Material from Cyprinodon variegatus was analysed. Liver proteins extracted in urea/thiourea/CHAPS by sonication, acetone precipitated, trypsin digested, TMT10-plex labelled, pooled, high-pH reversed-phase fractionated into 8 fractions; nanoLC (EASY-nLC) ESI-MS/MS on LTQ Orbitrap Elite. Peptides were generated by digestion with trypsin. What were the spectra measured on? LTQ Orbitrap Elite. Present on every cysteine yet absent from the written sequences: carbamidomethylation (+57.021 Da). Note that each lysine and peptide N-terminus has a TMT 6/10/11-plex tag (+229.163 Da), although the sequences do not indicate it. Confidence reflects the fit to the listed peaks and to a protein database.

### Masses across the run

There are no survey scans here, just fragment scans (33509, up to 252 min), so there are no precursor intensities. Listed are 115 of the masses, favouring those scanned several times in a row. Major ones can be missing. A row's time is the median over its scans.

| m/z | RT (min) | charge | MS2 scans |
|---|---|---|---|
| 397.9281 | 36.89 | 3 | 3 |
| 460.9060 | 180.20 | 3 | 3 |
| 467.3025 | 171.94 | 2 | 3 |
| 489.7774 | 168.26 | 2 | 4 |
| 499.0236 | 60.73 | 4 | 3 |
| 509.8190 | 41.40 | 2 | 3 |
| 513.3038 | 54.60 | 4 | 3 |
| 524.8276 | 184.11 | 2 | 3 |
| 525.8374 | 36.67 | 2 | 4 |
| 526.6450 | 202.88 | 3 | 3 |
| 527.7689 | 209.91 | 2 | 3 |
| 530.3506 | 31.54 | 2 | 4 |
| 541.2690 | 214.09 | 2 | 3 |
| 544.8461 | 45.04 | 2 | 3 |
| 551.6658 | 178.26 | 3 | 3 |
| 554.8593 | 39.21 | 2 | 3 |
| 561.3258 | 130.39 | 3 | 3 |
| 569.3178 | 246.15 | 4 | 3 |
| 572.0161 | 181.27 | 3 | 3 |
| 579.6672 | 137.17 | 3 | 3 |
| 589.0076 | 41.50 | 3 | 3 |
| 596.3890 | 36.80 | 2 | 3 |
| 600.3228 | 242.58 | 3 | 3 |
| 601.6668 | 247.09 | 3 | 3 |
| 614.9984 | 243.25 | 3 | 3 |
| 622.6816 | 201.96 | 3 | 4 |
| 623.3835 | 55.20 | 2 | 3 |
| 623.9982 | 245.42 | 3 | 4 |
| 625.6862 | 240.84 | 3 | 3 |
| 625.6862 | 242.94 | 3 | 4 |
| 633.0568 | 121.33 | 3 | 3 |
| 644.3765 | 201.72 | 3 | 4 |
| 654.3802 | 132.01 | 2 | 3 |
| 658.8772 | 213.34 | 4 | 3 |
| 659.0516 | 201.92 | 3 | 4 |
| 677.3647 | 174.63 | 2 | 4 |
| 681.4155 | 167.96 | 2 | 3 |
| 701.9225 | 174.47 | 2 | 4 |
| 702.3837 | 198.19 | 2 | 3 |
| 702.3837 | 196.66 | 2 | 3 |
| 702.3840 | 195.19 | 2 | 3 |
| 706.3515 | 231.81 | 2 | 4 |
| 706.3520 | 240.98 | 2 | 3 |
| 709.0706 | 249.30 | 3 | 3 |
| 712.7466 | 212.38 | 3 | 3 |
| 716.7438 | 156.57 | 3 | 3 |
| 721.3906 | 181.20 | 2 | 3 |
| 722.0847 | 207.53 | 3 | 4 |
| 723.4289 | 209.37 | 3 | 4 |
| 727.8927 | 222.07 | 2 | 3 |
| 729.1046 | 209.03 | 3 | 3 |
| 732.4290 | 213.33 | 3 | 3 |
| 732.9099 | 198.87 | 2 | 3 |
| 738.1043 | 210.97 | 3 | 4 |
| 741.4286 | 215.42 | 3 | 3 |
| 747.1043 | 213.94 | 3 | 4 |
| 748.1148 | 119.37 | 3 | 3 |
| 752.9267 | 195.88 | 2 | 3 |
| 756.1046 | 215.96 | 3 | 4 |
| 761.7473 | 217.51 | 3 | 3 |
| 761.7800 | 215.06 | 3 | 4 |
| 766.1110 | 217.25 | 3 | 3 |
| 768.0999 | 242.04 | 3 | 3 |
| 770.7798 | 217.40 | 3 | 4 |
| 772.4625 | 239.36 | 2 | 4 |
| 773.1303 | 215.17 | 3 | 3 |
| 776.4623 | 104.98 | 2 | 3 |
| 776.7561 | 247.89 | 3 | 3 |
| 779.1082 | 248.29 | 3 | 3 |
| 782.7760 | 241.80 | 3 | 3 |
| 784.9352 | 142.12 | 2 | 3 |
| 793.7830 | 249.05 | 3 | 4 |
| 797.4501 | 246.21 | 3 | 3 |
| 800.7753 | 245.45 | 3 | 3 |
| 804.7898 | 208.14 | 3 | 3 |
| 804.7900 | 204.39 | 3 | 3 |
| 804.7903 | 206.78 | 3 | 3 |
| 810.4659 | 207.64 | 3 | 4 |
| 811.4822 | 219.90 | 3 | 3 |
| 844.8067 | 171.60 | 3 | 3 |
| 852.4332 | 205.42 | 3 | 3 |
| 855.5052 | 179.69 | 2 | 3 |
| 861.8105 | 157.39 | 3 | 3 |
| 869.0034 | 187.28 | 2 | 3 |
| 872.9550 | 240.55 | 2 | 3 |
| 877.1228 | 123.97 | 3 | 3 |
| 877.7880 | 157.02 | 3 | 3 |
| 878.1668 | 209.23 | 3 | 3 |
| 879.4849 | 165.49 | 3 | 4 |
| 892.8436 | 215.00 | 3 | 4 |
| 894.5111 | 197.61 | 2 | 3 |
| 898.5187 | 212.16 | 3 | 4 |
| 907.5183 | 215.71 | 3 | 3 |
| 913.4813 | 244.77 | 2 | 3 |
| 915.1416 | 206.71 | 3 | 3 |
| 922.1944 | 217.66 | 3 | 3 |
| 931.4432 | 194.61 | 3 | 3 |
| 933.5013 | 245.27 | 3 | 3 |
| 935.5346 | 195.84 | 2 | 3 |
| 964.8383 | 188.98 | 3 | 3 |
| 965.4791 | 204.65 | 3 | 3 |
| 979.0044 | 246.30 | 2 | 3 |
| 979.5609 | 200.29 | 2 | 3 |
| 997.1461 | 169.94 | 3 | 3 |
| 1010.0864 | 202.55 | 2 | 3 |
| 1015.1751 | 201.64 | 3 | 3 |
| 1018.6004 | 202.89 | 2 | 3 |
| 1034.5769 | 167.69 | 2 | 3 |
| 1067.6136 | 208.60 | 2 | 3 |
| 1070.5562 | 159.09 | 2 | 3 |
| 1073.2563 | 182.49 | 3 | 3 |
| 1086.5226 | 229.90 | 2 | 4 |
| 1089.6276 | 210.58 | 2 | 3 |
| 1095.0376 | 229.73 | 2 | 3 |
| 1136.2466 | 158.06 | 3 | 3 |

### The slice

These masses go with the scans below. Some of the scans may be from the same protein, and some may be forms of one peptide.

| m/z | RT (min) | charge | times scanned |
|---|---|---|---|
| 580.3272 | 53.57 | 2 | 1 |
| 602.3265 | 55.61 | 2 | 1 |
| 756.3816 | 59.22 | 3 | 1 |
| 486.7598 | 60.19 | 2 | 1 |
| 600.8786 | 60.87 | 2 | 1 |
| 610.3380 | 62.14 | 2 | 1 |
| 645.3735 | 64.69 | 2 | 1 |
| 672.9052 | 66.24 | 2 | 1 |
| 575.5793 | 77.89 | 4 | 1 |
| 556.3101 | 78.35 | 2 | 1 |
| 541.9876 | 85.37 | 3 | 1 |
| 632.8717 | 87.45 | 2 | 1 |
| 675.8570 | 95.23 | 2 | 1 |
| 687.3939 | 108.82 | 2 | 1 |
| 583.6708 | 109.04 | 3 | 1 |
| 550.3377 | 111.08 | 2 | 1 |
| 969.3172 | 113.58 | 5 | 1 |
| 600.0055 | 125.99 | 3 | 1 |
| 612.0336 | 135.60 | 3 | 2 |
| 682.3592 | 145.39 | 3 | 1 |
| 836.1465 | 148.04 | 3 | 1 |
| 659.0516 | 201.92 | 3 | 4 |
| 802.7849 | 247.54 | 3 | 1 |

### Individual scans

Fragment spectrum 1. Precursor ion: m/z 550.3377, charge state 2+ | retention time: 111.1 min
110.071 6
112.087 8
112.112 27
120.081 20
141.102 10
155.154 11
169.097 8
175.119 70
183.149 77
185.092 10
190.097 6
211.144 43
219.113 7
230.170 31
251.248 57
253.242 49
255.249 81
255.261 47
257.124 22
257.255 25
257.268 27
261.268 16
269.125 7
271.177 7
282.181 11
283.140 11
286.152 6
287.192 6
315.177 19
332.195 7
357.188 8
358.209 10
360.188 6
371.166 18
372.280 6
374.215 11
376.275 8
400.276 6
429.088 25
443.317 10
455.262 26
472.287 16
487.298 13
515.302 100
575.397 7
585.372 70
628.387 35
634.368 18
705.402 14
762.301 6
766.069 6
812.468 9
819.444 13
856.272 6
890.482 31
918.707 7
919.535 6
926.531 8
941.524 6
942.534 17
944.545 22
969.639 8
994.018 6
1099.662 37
Matched peaks: 175.12 (y1) | 472.29 (y4) | 585.37 (y5) | 287.19 (b1) | 400.28 (b2) | 515.30 (b3) | 628.39 (b4) | 812.47 (b6) | 271.18 (y2-NH3) | 358.21 (y3-NH3) | 455.26 (y4-NH3) | 372.28 (a2) | 1099.66 (precursor) | 112.09 (imm R-NH3) | 230.17 (intact tag)
Peptide: GLDIPSIR, strong, 95%

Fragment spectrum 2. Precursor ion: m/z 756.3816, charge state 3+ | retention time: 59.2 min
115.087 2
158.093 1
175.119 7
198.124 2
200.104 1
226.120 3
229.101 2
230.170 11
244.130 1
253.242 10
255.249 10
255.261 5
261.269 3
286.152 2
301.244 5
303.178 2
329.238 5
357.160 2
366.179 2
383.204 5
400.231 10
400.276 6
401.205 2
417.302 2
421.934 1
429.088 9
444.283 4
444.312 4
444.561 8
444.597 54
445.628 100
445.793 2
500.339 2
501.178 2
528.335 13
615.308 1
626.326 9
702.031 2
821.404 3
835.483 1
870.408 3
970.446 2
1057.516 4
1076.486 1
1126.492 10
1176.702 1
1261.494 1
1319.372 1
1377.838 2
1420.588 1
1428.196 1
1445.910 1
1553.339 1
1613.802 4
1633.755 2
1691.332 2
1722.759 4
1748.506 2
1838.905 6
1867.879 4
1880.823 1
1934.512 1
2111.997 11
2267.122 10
Matched peaks: 175.12 (y1) | 303.18 (y2) | 400.23 (y3) | 626.33 (y5) | 1126.49 (y9) | 870.41 (y14^2) | 329.24 (b1) | 400.28 (b2) | 528.34 (b3) | 821.40 (b12^2) | 158.09 (y1-NH3) | 286.15 (y2-NH3) | 383.20 (y3-NH3) | 1722.76 (y14-NH3) | 301.24 (a1) | 500.34 (a3) | 2267.12 (precursor) | 357.16 (internal QPM) | 501.18 (internal PCNE) | 230.17 (intact tag)
Peptide: VAQPMQTRPCNEPEPQR, very strong, 99%

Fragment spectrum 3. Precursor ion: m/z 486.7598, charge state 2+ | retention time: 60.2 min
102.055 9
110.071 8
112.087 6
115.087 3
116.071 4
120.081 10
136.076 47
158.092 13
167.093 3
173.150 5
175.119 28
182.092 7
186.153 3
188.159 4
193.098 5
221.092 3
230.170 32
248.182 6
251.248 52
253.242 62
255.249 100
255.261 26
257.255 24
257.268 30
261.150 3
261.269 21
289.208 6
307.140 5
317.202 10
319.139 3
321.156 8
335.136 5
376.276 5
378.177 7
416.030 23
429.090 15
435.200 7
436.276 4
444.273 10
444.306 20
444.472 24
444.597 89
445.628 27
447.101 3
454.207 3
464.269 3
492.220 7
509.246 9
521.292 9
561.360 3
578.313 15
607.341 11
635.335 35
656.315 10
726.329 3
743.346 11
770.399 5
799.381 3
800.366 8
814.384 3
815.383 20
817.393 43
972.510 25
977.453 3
Matched peaks: 175.12 (y1) | 509.25 (y5) | 656.32 (y6) | 317.20 (b1) | 464.27 (b2) | 521.29 (b3) | 578.31 (b4) | 635.34 (b5) | 158.09 (y1-NH3) | 321.16 (y2-NH3) | 378.18 (y3-NH3) | 435.20 (y4-NH3) | 492.22 (y5-NH3) | 289.21 (a1) | 436.28 (a2) | 607.34 (a5) | 972.51 (precursor) | 319.14 (internal FGGG) | 335.14 (internal GGGY) | 112.09 (imm R-NH3) | 120.08 (imm F) | 136.08 (imm Y) | 230.17 (intact tag)
Peptide: SFGGGYR, very strong, 99%

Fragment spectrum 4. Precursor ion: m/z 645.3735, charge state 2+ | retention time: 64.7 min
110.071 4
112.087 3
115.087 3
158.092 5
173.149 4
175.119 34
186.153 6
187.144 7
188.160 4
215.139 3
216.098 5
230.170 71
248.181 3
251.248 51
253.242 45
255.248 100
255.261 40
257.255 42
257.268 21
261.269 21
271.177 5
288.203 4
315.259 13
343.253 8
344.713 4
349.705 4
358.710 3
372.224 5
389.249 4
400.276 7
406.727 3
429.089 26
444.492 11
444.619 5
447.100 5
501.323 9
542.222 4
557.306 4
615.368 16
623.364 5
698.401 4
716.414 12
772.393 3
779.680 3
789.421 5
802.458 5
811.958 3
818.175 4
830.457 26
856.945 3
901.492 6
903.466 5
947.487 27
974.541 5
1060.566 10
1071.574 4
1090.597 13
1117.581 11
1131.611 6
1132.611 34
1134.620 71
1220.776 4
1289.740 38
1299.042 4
Matched peaks: 175.12 (y1) | 288.20 (y2) | 389.25 (y3) | 789.42 (y7) | 947.49 (y9) | 343.25 (b1) | 400.28 (b2) | 501.32 (b3) | 615.37 (b4) | 716.41 (b5) | 830.46 (b6) | 901.49 (b7) | 158.09 (y1-NH3) | 271.18 (y2-NH3) | 372.22 (y3-NH3) | 557.31 (y5-NH3) | 772.39 (y7-NH3) | 698.40 (b5-H2O) | 315.26 (a1) | 802.46 (a6) | 1289.74 (precursor) | 112.09 (imm R-NH3) | 230.17 (intact tag)
Peptide: IGTNTNATIR, very strong, 99%

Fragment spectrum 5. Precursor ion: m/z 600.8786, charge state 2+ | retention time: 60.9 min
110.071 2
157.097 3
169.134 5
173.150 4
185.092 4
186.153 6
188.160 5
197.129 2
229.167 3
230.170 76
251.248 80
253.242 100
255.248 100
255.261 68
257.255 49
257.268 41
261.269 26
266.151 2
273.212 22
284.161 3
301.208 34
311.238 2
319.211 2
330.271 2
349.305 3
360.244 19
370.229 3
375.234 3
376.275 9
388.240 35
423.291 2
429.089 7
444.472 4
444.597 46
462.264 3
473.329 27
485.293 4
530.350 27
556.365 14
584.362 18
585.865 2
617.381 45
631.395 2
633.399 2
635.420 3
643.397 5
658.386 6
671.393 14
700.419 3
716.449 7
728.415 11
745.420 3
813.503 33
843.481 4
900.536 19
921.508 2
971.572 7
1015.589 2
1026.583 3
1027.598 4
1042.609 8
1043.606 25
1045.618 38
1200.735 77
Matched peaks: 376.28 (y1) | 473.33 (y2) | 530.35 (y3) | 617.38 (y4) | 716.45 (y5) | 813.50 (y6) | 900.54 (y7) | 301.21 (b1) | 388.24 (b2) | 485.29 (b3) | 584.36 (b4) | 671.39 (b5) | 728.42 (b6) | 370.23 (b2-H2O) | 273.21 (a1) | 360.24 (a2) | 556.37 (a4) | 643.40 (a5) | 700.42 (a6) | 1200.74 (precursor) | 266.15 (internal SPV-H2O) | 284.16 (internal SPV) | 230.17 (intact tag)
Peptide: ASPVSGPK, strong, 90%

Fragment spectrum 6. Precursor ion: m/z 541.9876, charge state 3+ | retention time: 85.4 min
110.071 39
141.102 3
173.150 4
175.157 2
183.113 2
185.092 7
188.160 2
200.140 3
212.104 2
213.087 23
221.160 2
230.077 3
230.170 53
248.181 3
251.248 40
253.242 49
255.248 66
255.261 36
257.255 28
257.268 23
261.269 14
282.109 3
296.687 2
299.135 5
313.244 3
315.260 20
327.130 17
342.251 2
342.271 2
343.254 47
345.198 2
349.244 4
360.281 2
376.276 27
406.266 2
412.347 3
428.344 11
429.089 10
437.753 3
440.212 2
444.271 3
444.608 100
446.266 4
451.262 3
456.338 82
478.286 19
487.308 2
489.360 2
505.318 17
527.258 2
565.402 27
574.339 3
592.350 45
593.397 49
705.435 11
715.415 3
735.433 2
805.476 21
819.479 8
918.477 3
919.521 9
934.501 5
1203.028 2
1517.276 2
Matched peaks: 376.28 (y1) | 505.32 (y2) | 592.35 (y3) | 705.44 (y4) | 819.48 (y5) | 934.50 (y6) | 343.25 (b1) | 456.34 (b2) | 593.40 (b3) | 805.48 (b5) | 919.52 (b6) | 487.31 (y2-H2O) | 574.34 (y3-H2O) | 451.26 (b6-H2O^2) | 315.26 (a1) | 428.34 (a2) | 565.40 (a3) | 185.09 (internal PD-CO) | 213.09 (internal PD) | 230.08 (internal DN) | 327.13 (internal PDN) | 440.21 (internal PDNL) | 110.07 (imm H) | 230.17 (intact tag)
Peptide: LLHPDNLSEK, very strong, 99%

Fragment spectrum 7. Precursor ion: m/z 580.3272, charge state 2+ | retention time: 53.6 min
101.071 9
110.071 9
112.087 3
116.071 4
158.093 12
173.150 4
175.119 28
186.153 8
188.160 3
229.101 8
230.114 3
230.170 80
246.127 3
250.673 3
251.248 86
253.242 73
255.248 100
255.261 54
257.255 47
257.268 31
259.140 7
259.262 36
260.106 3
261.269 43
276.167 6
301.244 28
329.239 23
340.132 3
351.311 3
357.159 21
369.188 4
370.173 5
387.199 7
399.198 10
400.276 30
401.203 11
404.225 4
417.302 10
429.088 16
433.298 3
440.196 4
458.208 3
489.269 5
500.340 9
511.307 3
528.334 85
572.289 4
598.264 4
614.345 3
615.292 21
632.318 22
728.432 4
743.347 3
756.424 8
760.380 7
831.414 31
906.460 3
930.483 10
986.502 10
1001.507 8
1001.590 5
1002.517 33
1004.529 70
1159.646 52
Compared with scan 2, the neutral mass is about 1107.48 Da lighter. Recurring here: that scan's b1, b2, b3 and y1.
Matched peaks: 175.12 (y1) | 276.17 (y2) | 404.23 (y3) | 632.32 (y5) | 760.38 (y6) | 831.41 (y7) | 329.24 (b1) | 400.28 (b2) | 528.33 (b3) | 756.42 (b5) | 158.09 (y1-NH3) | 259.14 (y2-NH3) | 387.20 (y3-NH3) | 615.29 (y5-NH3) | 743.35 (y6-NH3) | 511.31 (b3-NH3) | 301.24 (a1) | 500.34 (a3) | 728.43 (a5) | 1159.65 (precursor) | 357.16 (internal QPM) | 458.21 (internal PMQT) | 101.07 (imm Q) | 112.09 (imm R-NH3) | 230.17 (intact tag)
Peptide: VAQPMQTR, very strong, 99%

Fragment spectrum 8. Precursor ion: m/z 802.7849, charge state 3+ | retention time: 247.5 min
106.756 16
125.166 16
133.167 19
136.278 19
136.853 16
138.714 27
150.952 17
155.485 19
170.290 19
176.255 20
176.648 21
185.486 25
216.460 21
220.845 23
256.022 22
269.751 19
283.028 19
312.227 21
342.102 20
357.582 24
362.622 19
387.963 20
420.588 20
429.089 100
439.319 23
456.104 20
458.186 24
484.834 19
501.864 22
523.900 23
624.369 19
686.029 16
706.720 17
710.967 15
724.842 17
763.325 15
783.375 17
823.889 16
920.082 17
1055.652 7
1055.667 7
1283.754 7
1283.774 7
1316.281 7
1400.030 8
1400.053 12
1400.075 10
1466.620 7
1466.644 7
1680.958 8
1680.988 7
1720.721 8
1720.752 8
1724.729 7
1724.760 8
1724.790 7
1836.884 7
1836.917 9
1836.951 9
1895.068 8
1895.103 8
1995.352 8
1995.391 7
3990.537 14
Matched peaks: no assignments
Peptide: no confident match

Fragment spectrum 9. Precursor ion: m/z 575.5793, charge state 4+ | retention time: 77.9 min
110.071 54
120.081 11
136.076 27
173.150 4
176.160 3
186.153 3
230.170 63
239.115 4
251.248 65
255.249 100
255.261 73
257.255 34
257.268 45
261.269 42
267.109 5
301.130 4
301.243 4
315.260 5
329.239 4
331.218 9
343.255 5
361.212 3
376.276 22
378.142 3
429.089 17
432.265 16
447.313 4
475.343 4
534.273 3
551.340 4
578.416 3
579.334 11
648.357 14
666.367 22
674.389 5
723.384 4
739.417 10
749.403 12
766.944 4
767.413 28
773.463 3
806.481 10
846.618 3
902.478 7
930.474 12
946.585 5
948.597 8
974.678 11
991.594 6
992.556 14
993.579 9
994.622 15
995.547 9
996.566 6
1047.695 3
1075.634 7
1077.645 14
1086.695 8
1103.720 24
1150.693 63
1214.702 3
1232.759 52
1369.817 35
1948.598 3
Matched peaks: 376.28 (y1) | 846.62 (y3) | 974.68 (y4) | 1103.72 (y5) | 1232.76 (y6) | 1369.82 (y7) | 766.94 (y8^2) | 331.22 (b1) | 432.27 (b2) | 579.33 (b3) | 666.37 (b4) | 767.41 (b5) | 930.47 (b6) | 534.27 (b7^2) | 1086.70 (y5-NH3) | 648.36 (b4-H2O) | 749.40 (b5-H2O) | 551.34 (a3) | 739.42 (a5) | 902.48 (a6) | 110.07 (imm H) | 120.08 (imm F) | 136.08 (imm Y) | 230.17 (intact tag)
Peptide: TTFSTYHEEQLKK, very strong, 99%

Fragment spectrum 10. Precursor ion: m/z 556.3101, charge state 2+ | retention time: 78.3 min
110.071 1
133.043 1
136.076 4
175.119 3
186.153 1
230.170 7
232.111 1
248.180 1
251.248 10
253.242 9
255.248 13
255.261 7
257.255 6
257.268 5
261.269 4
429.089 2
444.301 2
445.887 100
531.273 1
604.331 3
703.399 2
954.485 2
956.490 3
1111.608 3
Matched peaks: 175.12 (y1) | 444.30 (b2) | 604.33 (b3) | 703.40 (b4) | 1111.61 (precursor) | 133.04 (imm C(cam)) | 136.08 (imm Y) | 230.17 (intact tag)
Peptide: TICVAYR, strong, 85%; or TLCVAYR, very weak, 5%
The sequence fits with Ile and with Leu.

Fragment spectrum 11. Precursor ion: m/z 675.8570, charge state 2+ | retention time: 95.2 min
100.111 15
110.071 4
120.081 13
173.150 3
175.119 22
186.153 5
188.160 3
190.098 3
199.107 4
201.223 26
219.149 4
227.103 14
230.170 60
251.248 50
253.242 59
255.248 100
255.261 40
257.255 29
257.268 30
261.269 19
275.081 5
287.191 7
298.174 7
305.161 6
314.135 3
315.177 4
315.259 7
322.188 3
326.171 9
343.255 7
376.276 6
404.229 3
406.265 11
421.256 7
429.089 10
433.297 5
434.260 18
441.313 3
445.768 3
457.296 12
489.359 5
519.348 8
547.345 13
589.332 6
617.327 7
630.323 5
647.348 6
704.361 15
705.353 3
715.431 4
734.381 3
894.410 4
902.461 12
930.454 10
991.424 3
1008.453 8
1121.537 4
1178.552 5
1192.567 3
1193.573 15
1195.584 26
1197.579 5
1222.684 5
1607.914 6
Matched peaks: 175.12 (y1) | 322.19 (y2) | 421.26 (y3) | 647.35 (y5) | 734.38 (y6) | 894.41 (y7) | 1008.45 (y8) | 343.26 (b1) | 457.30 (b2) | 617.33 (b3) | 704.36 (b4) | 930.45 (b6) | 305.16 (y2-NH3) | 404.23 (y3-NH3) | 630.32 (y5-NH3) | 315.18 (y5-H2O^2) | 991.42 (y8-NH3) | 315.26 (a1) | 589.33 (a3) | 902.46 (a6) | 120.08 (imm F) | 230.17 (intact tag)
Peptide: LNCSPEVFR, very strong, 99%

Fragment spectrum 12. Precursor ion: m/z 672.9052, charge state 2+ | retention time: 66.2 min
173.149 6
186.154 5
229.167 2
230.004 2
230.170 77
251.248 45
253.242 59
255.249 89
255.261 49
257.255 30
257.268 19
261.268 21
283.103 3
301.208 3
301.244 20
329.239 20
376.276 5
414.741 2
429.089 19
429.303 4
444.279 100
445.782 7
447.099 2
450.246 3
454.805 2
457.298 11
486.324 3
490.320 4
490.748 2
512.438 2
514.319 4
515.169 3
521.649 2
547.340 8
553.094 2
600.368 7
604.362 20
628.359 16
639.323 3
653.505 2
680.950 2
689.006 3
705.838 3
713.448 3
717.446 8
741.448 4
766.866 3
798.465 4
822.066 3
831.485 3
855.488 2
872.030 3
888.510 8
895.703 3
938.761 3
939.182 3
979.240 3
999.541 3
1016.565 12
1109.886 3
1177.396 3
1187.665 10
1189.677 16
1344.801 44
Matched peaks: 376.28 (y1) | 490.32 (y3) | 547.34 (y4) | 604.36 (y5) | 717.45 (y6) | 831.49 (y7) | 888.51 (y8) | 1016.57 (y9) | 329.24 (b1) | 457.30 (b2) | 514.32 (b3) | 628.36 (b4) | 741.45 (b5) | 798.47 (b6) | 855.49 (b7) | 999.54 (y9-NH3) | 301.24 (a1) | 429.30 (a2) | 486.32 (a3) | 600.37 (a4) | 713.45 (a5) | 1344.80 (precursor) | 230.17 (intact tag)
Peptide: VQGNLGGGGK, very strong, 99%

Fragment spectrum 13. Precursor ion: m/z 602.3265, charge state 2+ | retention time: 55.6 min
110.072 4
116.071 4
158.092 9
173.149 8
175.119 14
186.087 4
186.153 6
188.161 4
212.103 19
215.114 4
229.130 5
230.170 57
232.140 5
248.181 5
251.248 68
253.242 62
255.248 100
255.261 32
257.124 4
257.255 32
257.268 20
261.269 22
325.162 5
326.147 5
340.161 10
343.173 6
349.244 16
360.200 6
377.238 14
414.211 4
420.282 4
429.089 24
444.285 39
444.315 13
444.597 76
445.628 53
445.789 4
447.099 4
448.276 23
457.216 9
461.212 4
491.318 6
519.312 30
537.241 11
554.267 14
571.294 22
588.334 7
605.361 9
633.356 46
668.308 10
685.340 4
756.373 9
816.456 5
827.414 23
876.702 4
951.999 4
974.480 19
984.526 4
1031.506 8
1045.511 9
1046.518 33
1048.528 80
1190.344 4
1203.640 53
Matched peaks: 175.12 (y1) | 232.14 (y2) | 360.20 (y3) | 571.29 (y5) | 685.34 (y6) | 343.17 (y6^2) | 756.37 (y7) | 827.41 (y8) | 414.21 (y8^2) | 377.24 (b1) | 448.28 (b2) | 519.31 (b3) | 633.36 (b4) | 158.09 (y1-NH3) | 215.11 (y2-NH3) | 457.22 (y4-NH3) | 554.27 (y5-NH3) | 668.31 (y6-NH3) | 349.24 (a1) | 420.28 (a2) | 491.32 (a3) | 605.36 (a4) | 1203.64 (precursor) | 257.12 (internal AAN) | 326.15 (internal NPN) | 340.16 (internal PNQ) | 230.17 (intact tag)
Peptide: FAANPNQGR, very strong, 99%

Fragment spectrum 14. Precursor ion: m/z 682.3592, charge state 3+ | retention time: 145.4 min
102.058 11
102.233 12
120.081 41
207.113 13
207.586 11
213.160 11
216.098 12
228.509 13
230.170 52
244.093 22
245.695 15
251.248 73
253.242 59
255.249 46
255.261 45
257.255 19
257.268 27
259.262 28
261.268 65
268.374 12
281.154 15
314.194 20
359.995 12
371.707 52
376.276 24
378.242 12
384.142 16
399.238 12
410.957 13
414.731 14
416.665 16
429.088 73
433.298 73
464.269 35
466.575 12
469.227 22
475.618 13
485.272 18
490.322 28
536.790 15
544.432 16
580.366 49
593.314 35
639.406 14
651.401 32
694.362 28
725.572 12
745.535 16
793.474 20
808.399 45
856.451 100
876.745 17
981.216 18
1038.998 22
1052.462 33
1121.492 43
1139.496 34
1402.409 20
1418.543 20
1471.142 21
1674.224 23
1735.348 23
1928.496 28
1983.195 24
Matched peaks: 376.28 (y1) | 433.30 (y2) | 580.37 (y3) | 651.40 (y4) | 793.47 (y6) | 464.27 (b2) | 593.31 (b3) | 694.36 (b4) | 808.40 (b5) | 1052.46 (b7) | 1139.50 (b8) | 1121.49 (b8-H2O) | 120.08 (imm F) | 230.17 (intact tag)
Peptide: SFETNEDSLAAAFGK, very strong, 99%

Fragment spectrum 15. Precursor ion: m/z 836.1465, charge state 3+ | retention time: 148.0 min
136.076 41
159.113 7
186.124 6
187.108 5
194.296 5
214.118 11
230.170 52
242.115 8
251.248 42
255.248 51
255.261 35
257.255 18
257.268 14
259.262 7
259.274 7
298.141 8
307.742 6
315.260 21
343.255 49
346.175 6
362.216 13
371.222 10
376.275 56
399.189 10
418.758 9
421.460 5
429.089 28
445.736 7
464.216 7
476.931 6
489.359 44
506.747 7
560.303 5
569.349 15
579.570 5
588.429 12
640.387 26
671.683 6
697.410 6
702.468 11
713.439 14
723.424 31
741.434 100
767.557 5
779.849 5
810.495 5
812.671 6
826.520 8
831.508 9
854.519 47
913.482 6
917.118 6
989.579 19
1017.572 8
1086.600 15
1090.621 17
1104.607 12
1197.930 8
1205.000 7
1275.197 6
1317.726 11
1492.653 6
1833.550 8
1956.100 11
Matched peaks: 376.28 (y1) | 489.36 (y2) | 588.43 (y3) | 702.47 (y4) | 831.51 (y5) | 989.58 (y7) | 1090.62 (y8) | 343.26 (b1) | 569.35 (b3) | 640.39 (b4) | 741.43 (b5) | 854.52 (b6) | 1017.57 (b7) | 1104.61 (b8) | 1317.73 (b10) | 723.42 (b5-H2O) | 1086.60 (b8-H2O) | 315.26 (a1) | 713.44 (a5) | 826.52 (a6) | 159.11 (internal SV-CO) | 186.12 (internal VN-CO) | 187.11 (internal SV) | 214.12 (internal VN) | 298.14 (internal PEA) | 399.19 (internal PEAT) | 464.22 (internal YSVN) | 136.08 (imm Y) | 230.17 (intact tag)
Peptide: IPEATIYSVNVTGTENVIK, very strong, 99%

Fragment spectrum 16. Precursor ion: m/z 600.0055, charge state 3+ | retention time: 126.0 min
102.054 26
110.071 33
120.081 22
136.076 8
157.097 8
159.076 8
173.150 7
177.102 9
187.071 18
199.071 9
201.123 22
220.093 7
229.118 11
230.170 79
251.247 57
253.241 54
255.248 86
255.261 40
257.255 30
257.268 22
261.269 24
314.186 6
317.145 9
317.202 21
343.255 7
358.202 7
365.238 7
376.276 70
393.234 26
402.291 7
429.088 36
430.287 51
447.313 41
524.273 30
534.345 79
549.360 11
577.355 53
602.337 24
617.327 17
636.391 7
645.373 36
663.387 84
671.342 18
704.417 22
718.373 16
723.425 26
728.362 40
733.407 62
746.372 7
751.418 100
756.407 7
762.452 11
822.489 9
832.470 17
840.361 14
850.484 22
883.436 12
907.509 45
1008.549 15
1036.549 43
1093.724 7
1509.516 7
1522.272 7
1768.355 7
Matched peaks: 376.28 (y1) | 447.31 (y2) | 534.35 (y3) | 663.39 (y4) | 762.45 (y5) | 317.20 (b1) | 430.29 (b2) | 577.36 (b3) | 751.42 (b5) | 850.48 (b6) | 907.51 (b7) | 1036.55 (b8) | 645.37 (y4-H2O) | 733.41 (b5-H2O) | 832.47 (b6-H2O) | 402.29 (a2) | 549.36 (a3) | 723.43 (a5) | 822.49 (a6) | 1008.55 (a8) | 157.10 (internal VG) | 159.08 (internal SA) | 187.07 (internal GE) | 201.12 (internal EV-CO) | 229.12 (internal EV) | 102.05 (imm E) | 120.08 (imm F) | 230.17 (intact tag)
Peptide: SLFSSVGEVESAK, very strong, 99%

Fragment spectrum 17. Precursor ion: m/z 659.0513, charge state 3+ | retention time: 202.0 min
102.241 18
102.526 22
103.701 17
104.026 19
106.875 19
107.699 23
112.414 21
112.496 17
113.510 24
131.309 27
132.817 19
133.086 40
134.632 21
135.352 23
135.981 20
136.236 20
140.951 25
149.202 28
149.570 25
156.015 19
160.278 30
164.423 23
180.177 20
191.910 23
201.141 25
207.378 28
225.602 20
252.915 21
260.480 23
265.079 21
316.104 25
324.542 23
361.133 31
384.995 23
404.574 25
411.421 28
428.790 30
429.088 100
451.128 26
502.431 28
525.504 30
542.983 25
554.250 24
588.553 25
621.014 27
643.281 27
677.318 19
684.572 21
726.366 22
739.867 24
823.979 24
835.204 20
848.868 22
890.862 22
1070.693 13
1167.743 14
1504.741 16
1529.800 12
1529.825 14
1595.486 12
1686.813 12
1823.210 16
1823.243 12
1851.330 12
Matched peaks: no assignments
Peptide: not identified

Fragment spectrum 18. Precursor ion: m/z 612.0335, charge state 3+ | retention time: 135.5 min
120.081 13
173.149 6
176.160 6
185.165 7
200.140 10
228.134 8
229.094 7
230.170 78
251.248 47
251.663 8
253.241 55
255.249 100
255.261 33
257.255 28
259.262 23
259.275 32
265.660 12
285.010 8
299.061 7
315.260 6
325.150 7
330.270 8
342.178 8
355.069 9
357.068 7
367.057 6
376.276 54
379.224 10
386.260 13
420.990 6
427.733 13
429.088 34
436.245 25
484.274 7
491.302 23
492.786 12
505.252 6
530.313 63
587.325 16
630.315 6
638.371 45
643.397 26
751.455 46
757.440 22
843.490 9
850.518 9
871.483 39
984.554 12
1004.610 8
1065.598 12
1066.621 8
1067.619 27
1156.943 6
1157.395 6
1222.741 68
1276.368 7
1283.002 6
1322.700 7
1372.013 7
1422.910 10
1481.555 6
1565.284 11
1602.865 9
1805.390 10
Matched peaks: no assignments
Peptide: no reliable match

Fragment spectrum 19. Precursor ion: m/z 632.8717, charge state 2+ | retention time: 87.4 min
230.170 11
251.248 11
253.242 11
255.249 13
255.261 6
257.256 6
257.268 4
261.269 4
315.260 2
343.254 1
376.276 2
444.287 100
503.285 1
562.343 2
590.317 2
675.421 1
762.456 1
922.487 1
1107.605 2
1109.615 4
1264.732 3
Matched peaks: 376.28 (y1) | 562.34 (y3) | 675.42 (y4) | 762.46 (y5) | 922.49 (y6) | 343.25 (b1) | 503.29 (b2) | 590.32 (b3) | 315.26 (a1) | 1264.73 (precursor) | 230.17 (intact tag)
Peptide: ICSLGEK, strong, 85%

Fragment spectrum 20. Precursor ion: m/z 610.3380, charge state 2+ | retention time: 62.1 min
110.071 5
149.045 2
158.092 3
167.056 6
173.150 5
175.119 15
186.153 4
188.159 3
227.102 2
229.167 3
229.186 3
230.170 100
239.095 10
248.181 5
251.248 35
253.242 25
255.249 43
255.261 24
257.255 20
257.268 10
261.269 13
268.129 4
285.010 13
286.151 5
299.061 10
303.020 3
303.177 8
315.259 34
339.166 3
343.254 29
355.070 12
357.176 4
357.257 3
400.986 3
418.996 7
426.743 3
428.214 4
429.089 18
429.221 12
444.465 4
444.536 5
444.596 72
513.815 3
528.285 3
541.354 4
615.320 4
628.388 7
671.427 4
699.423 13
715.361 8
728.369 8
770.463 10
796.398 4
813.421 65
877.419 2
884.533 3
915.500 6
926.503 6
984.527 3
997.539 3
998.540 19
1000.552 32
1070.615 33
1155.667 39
Matched peaks: 175.12 (y1) | 303.18 (y2) | 877.42 (y8) | 343.25 (b1) | 541.35 (b3) | 628.39 (b4) | 699.42 (b5) | 770.46 (b6) | 158.09 (y1-NH3) | 286.15 (y2-NH3) | 528.29 (y5-CH4SO) | 615.32 (y6-CH4SO) | 813.42 (y8-CH4SO) | 315.26 (a1) | 671.43 (a5) | 230.17 (intact tag)
Peptide: LPTSAAM(ox)QR, strong, 90%

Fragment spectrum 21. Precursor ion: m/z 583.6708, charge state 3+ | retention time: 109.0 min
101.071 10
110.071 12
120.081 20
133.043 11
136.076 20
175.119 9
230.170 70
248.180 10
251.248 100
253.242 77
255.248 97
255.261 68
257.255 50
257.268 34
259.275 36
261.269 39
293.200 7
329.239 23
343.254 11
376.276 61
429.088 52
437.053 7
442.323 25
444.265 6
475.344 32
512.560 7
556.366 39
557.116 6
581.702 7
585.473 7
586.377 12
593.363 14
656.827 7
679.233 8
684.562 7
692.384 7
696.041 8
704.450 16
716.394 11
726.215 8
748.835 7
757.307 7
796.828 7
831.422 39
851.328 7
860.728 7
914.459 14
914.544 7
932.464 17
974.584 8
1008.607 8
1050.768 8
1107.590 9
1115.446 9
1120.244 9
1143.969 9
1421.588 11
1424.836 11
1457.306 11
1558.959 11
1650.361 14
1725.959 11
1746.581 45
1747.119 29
Matched peaks: 376.28 (y1) | 475.34 (y2) | 704.45 (y4) | 329.24 (b1) | 442.32 (b2) | 556.37 (b3) | 716.39 (b4) | 831.42 (b5) | 932.46 (b6) | 586.38 (y3-NH3) | 914.46 (b6-H2O) | 101.07 (imm Q) | 133.04 (imm C(cam)) | 230.17 (intact tag)
Peptide: VLNCDTITQVK, very strong, 99%

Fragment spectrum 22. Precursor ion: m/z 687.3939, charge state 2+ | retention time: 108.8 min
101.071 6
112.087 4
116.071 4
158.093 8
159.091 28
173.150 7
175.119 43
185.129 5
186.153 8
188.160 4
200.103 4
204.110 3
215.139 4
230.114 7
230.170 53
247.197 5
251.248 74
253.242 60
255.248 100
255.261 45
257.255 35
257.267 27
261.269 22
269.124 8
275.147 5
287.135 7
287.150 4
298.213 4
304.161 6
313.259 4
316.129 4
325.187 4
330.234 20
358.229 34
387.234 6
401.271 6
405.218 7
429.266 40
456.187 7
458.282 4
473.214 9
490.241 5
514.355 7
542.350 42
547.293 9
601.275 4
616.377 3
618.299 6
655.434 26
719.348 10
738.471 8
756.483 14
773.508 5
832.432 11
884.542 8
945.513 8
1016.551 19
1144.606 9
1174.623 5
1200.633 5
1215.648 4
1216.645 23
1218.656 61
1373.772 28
Matched peaks: 175.12 (y1) | 304.16 (y2) | 490.24 (y3) | 618.30 (y4) | 719.35 (y5) | 832.43 (y6) | 945.51 (y7) | 1016.55 (y8) | 358.23 (b1) | 429.27 (b2) | 542.35 (b3) | 655.43 (b4) | 756.48 (b5) | 884.54 (b6) | 158.09 (y1-NH3) | 287.14 (y2-NH3) | 473.21 (y3-NH3) | 601.28 (y4-NH3) | 738.47 (b5-H2O) | 330.23 (a1) | 401.27 (a2) | 514.36 (a3) | 1373.77 (precursor) | 298.21 (internal AIL) | 101.07 (imm Q) | 112.09 (imm R-NH3) | 159.09 (imm W) | 230.17 (intact tag)
Peptide: QAILTQWER, very strong, 99%

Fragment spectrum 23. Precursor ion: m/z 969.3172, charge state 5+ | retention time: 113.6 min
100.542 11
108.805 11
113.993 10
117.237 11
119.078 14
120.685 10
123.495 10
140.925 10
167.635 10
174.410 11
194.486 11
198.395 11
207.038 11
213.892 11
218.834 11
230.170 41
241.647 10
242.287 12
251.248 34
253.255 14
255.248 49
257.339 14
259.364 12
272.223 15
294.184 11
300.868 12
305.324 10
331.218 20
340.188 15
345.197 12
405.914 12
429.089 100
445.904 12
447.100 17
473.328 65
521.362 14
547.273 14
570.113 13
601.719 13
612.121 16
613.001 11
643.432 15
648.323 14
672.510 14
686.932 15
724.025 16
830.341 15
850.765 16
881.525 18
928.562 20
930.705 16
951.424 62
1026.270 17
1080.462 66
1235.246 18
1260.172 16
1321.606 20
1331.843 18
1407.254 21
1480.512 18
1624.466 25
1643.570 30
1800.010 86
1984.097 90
Matched peaks: 473.33 (y2) | 643.43 (y4) | 928.56 (y7) | 686.93 (y9^2) | 1800.01 (y13) | 1984.10 (y15) | 345.20 (b1) | 547.27 (b3) | 648.32 (b4) | 951.42 (b7) | 1080.46 (b8) | 1321.61 (b10) | 340.19 (internal PEL) | 230.17 (intact tag)
Peptide: DMATSTDELQPPKPELASVNTSSPSPSQDSKPSTVAPK via the M+1 peak, moderate, 70%; or DMATSTDELQPPKPELASVN(deam)TSSPSPSQDSKPSTVAPK, very weak, 20%
A deamidated peptide is hard to tell from a heavier isotope of the unmodified one.

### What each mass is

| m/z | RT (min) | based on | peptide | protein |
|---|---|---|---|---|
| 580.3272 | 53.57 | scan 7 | VAQPMQTR | Flavin-containing monooxygenase (A0A3Q2DRW9) |
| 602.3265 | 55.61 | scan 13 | FAANPNQGR | ELAV-like protein (A0A3Q2D623) |
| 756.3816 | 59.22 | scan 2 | VAQPMQTRPCNEPEPQR | Flavin-containing monooxygenase (A0A3Q2DRW9) |
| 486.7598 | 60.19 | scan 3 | SFGGGYR | Cold inducible RNA binding protein a (A0A3Q2DRW2) |
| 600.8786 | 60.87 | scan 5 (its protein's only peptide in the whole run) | ASPVSGPK | Cordon-bleu WH2 repeat protein like 1 (A0A3Q2C8X7) (rests on one peptide) |
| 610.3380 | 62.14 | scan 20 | LPTSAAM(ox)QR | Flavin-containing monooxygenase (A0A3Q2DRW9) |
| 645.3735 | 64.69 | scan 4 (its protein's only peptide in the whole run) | IGTNTNATIR | Glyoxylate reductase/hydroxypyruvate reductase (A0A3Q2GC57) (rests on one peptide) |
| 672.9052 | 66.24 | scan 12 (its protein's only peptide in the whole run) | VQGNLGGGGK | Ganglioside GM2 activator (A0A3Q2DX92) (rests on one peptide) |
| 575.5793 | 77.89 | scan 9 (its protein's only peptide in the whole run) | TTFSTYHEEQLKK | Phytanoyl-CoA dioxygenase domain-containing protein 1 (A0A3Q2FXS6) (rests on one peptide) |
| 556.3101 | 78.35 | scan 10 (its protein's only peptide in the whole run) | TICVAYR | Calcium-transporting ATPase (A0A3Q2FZ08) (rests on one peptide) |
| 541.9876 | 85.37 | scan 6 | LLHPDNLSEK | Atlastin 3 (A0A3Q2G1F7) |
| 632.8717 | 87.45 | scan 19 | ICSLGEK | Flavin-containing monooxygenase (A0A3Q2DRW9) |
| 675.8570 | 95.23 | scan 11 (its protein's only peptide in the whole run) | LNCSPEVFR | SEC24 homolog A, COPII coat complex component (A0A3Q2DK76) (rests on one peptide) |
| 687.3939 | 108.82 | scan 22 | QAILTQWER | Flavin-containing monooxygenase (A0A3Q2DRW9) |
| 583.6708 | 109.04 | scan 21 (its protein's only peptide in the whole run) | VLNCDTITQVK | Plexin-A2 (A0A3Q2D1R9) (rests on one peptide) |
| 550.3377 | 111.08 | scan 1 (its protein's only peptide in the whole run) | GLDIPSIR | ATP-dependent RNA helicase DDX42 (A0A3Q2CUK1) (rests on one peptide) |
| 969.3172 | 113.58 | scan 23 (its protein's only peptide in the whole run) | DMATSTDELQPPKPELASVNTSSPSPSQDSKPSTVAPK via the M+1 peak (uncertain) | Cordon-bleu WH2 repeat protein like 1 (A0A3Q2C8X7) (rests on one peptide) |
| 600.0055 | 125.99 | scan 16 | SLFSSVGEVESAK | ELAV-like protein (A0A3Q2D623) |
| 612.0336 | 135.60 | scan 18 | not assigned | - |
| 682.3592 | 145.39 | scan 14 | SFETNEDSLAAAFGK | Cold inducible RNA binding protein a (A0A3Q2DRW2) |
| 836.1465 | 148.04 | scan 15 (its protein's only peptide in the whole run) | IPEATIYSVNVTGTENVIK | Hydroxy-delta-5-steroid dehydrogenase, 3 beta- and steroid delta-isomerase (A0A3Q2E282) (rests on one peptide) |
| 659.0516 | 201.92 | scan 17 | not assigned | - |
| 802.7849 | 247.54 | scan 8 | not assigned | - |

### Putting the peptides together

- Scans 2, 7, 19, 20 and 22: 5 peptides of Flavin-containing monooxygenase (A0A3Q2DRW9). These scans cover residues 119-125, 158-166 and 245-270 of its 315 residues.
- Scans 3 and 14: 2 peptides of Cold inducible RNA binding protein a (A0A3Q2DRW2). These scans cover residues 13-27 and 139-145 of its 185 residues.
- Scans 5 and 23: 2 peptides of Cordon-bleu WH2 repeat protein like 1 (A0A3Q2C8X7). These scans cover residues 620-657 and 851-858 of its 1006 residues.
- Scans 13 and 16: 2 peptides of ELAV-like protein (A0A3Q2D623). These scans cover residues 72-84 and 223-231 of its 364 residues.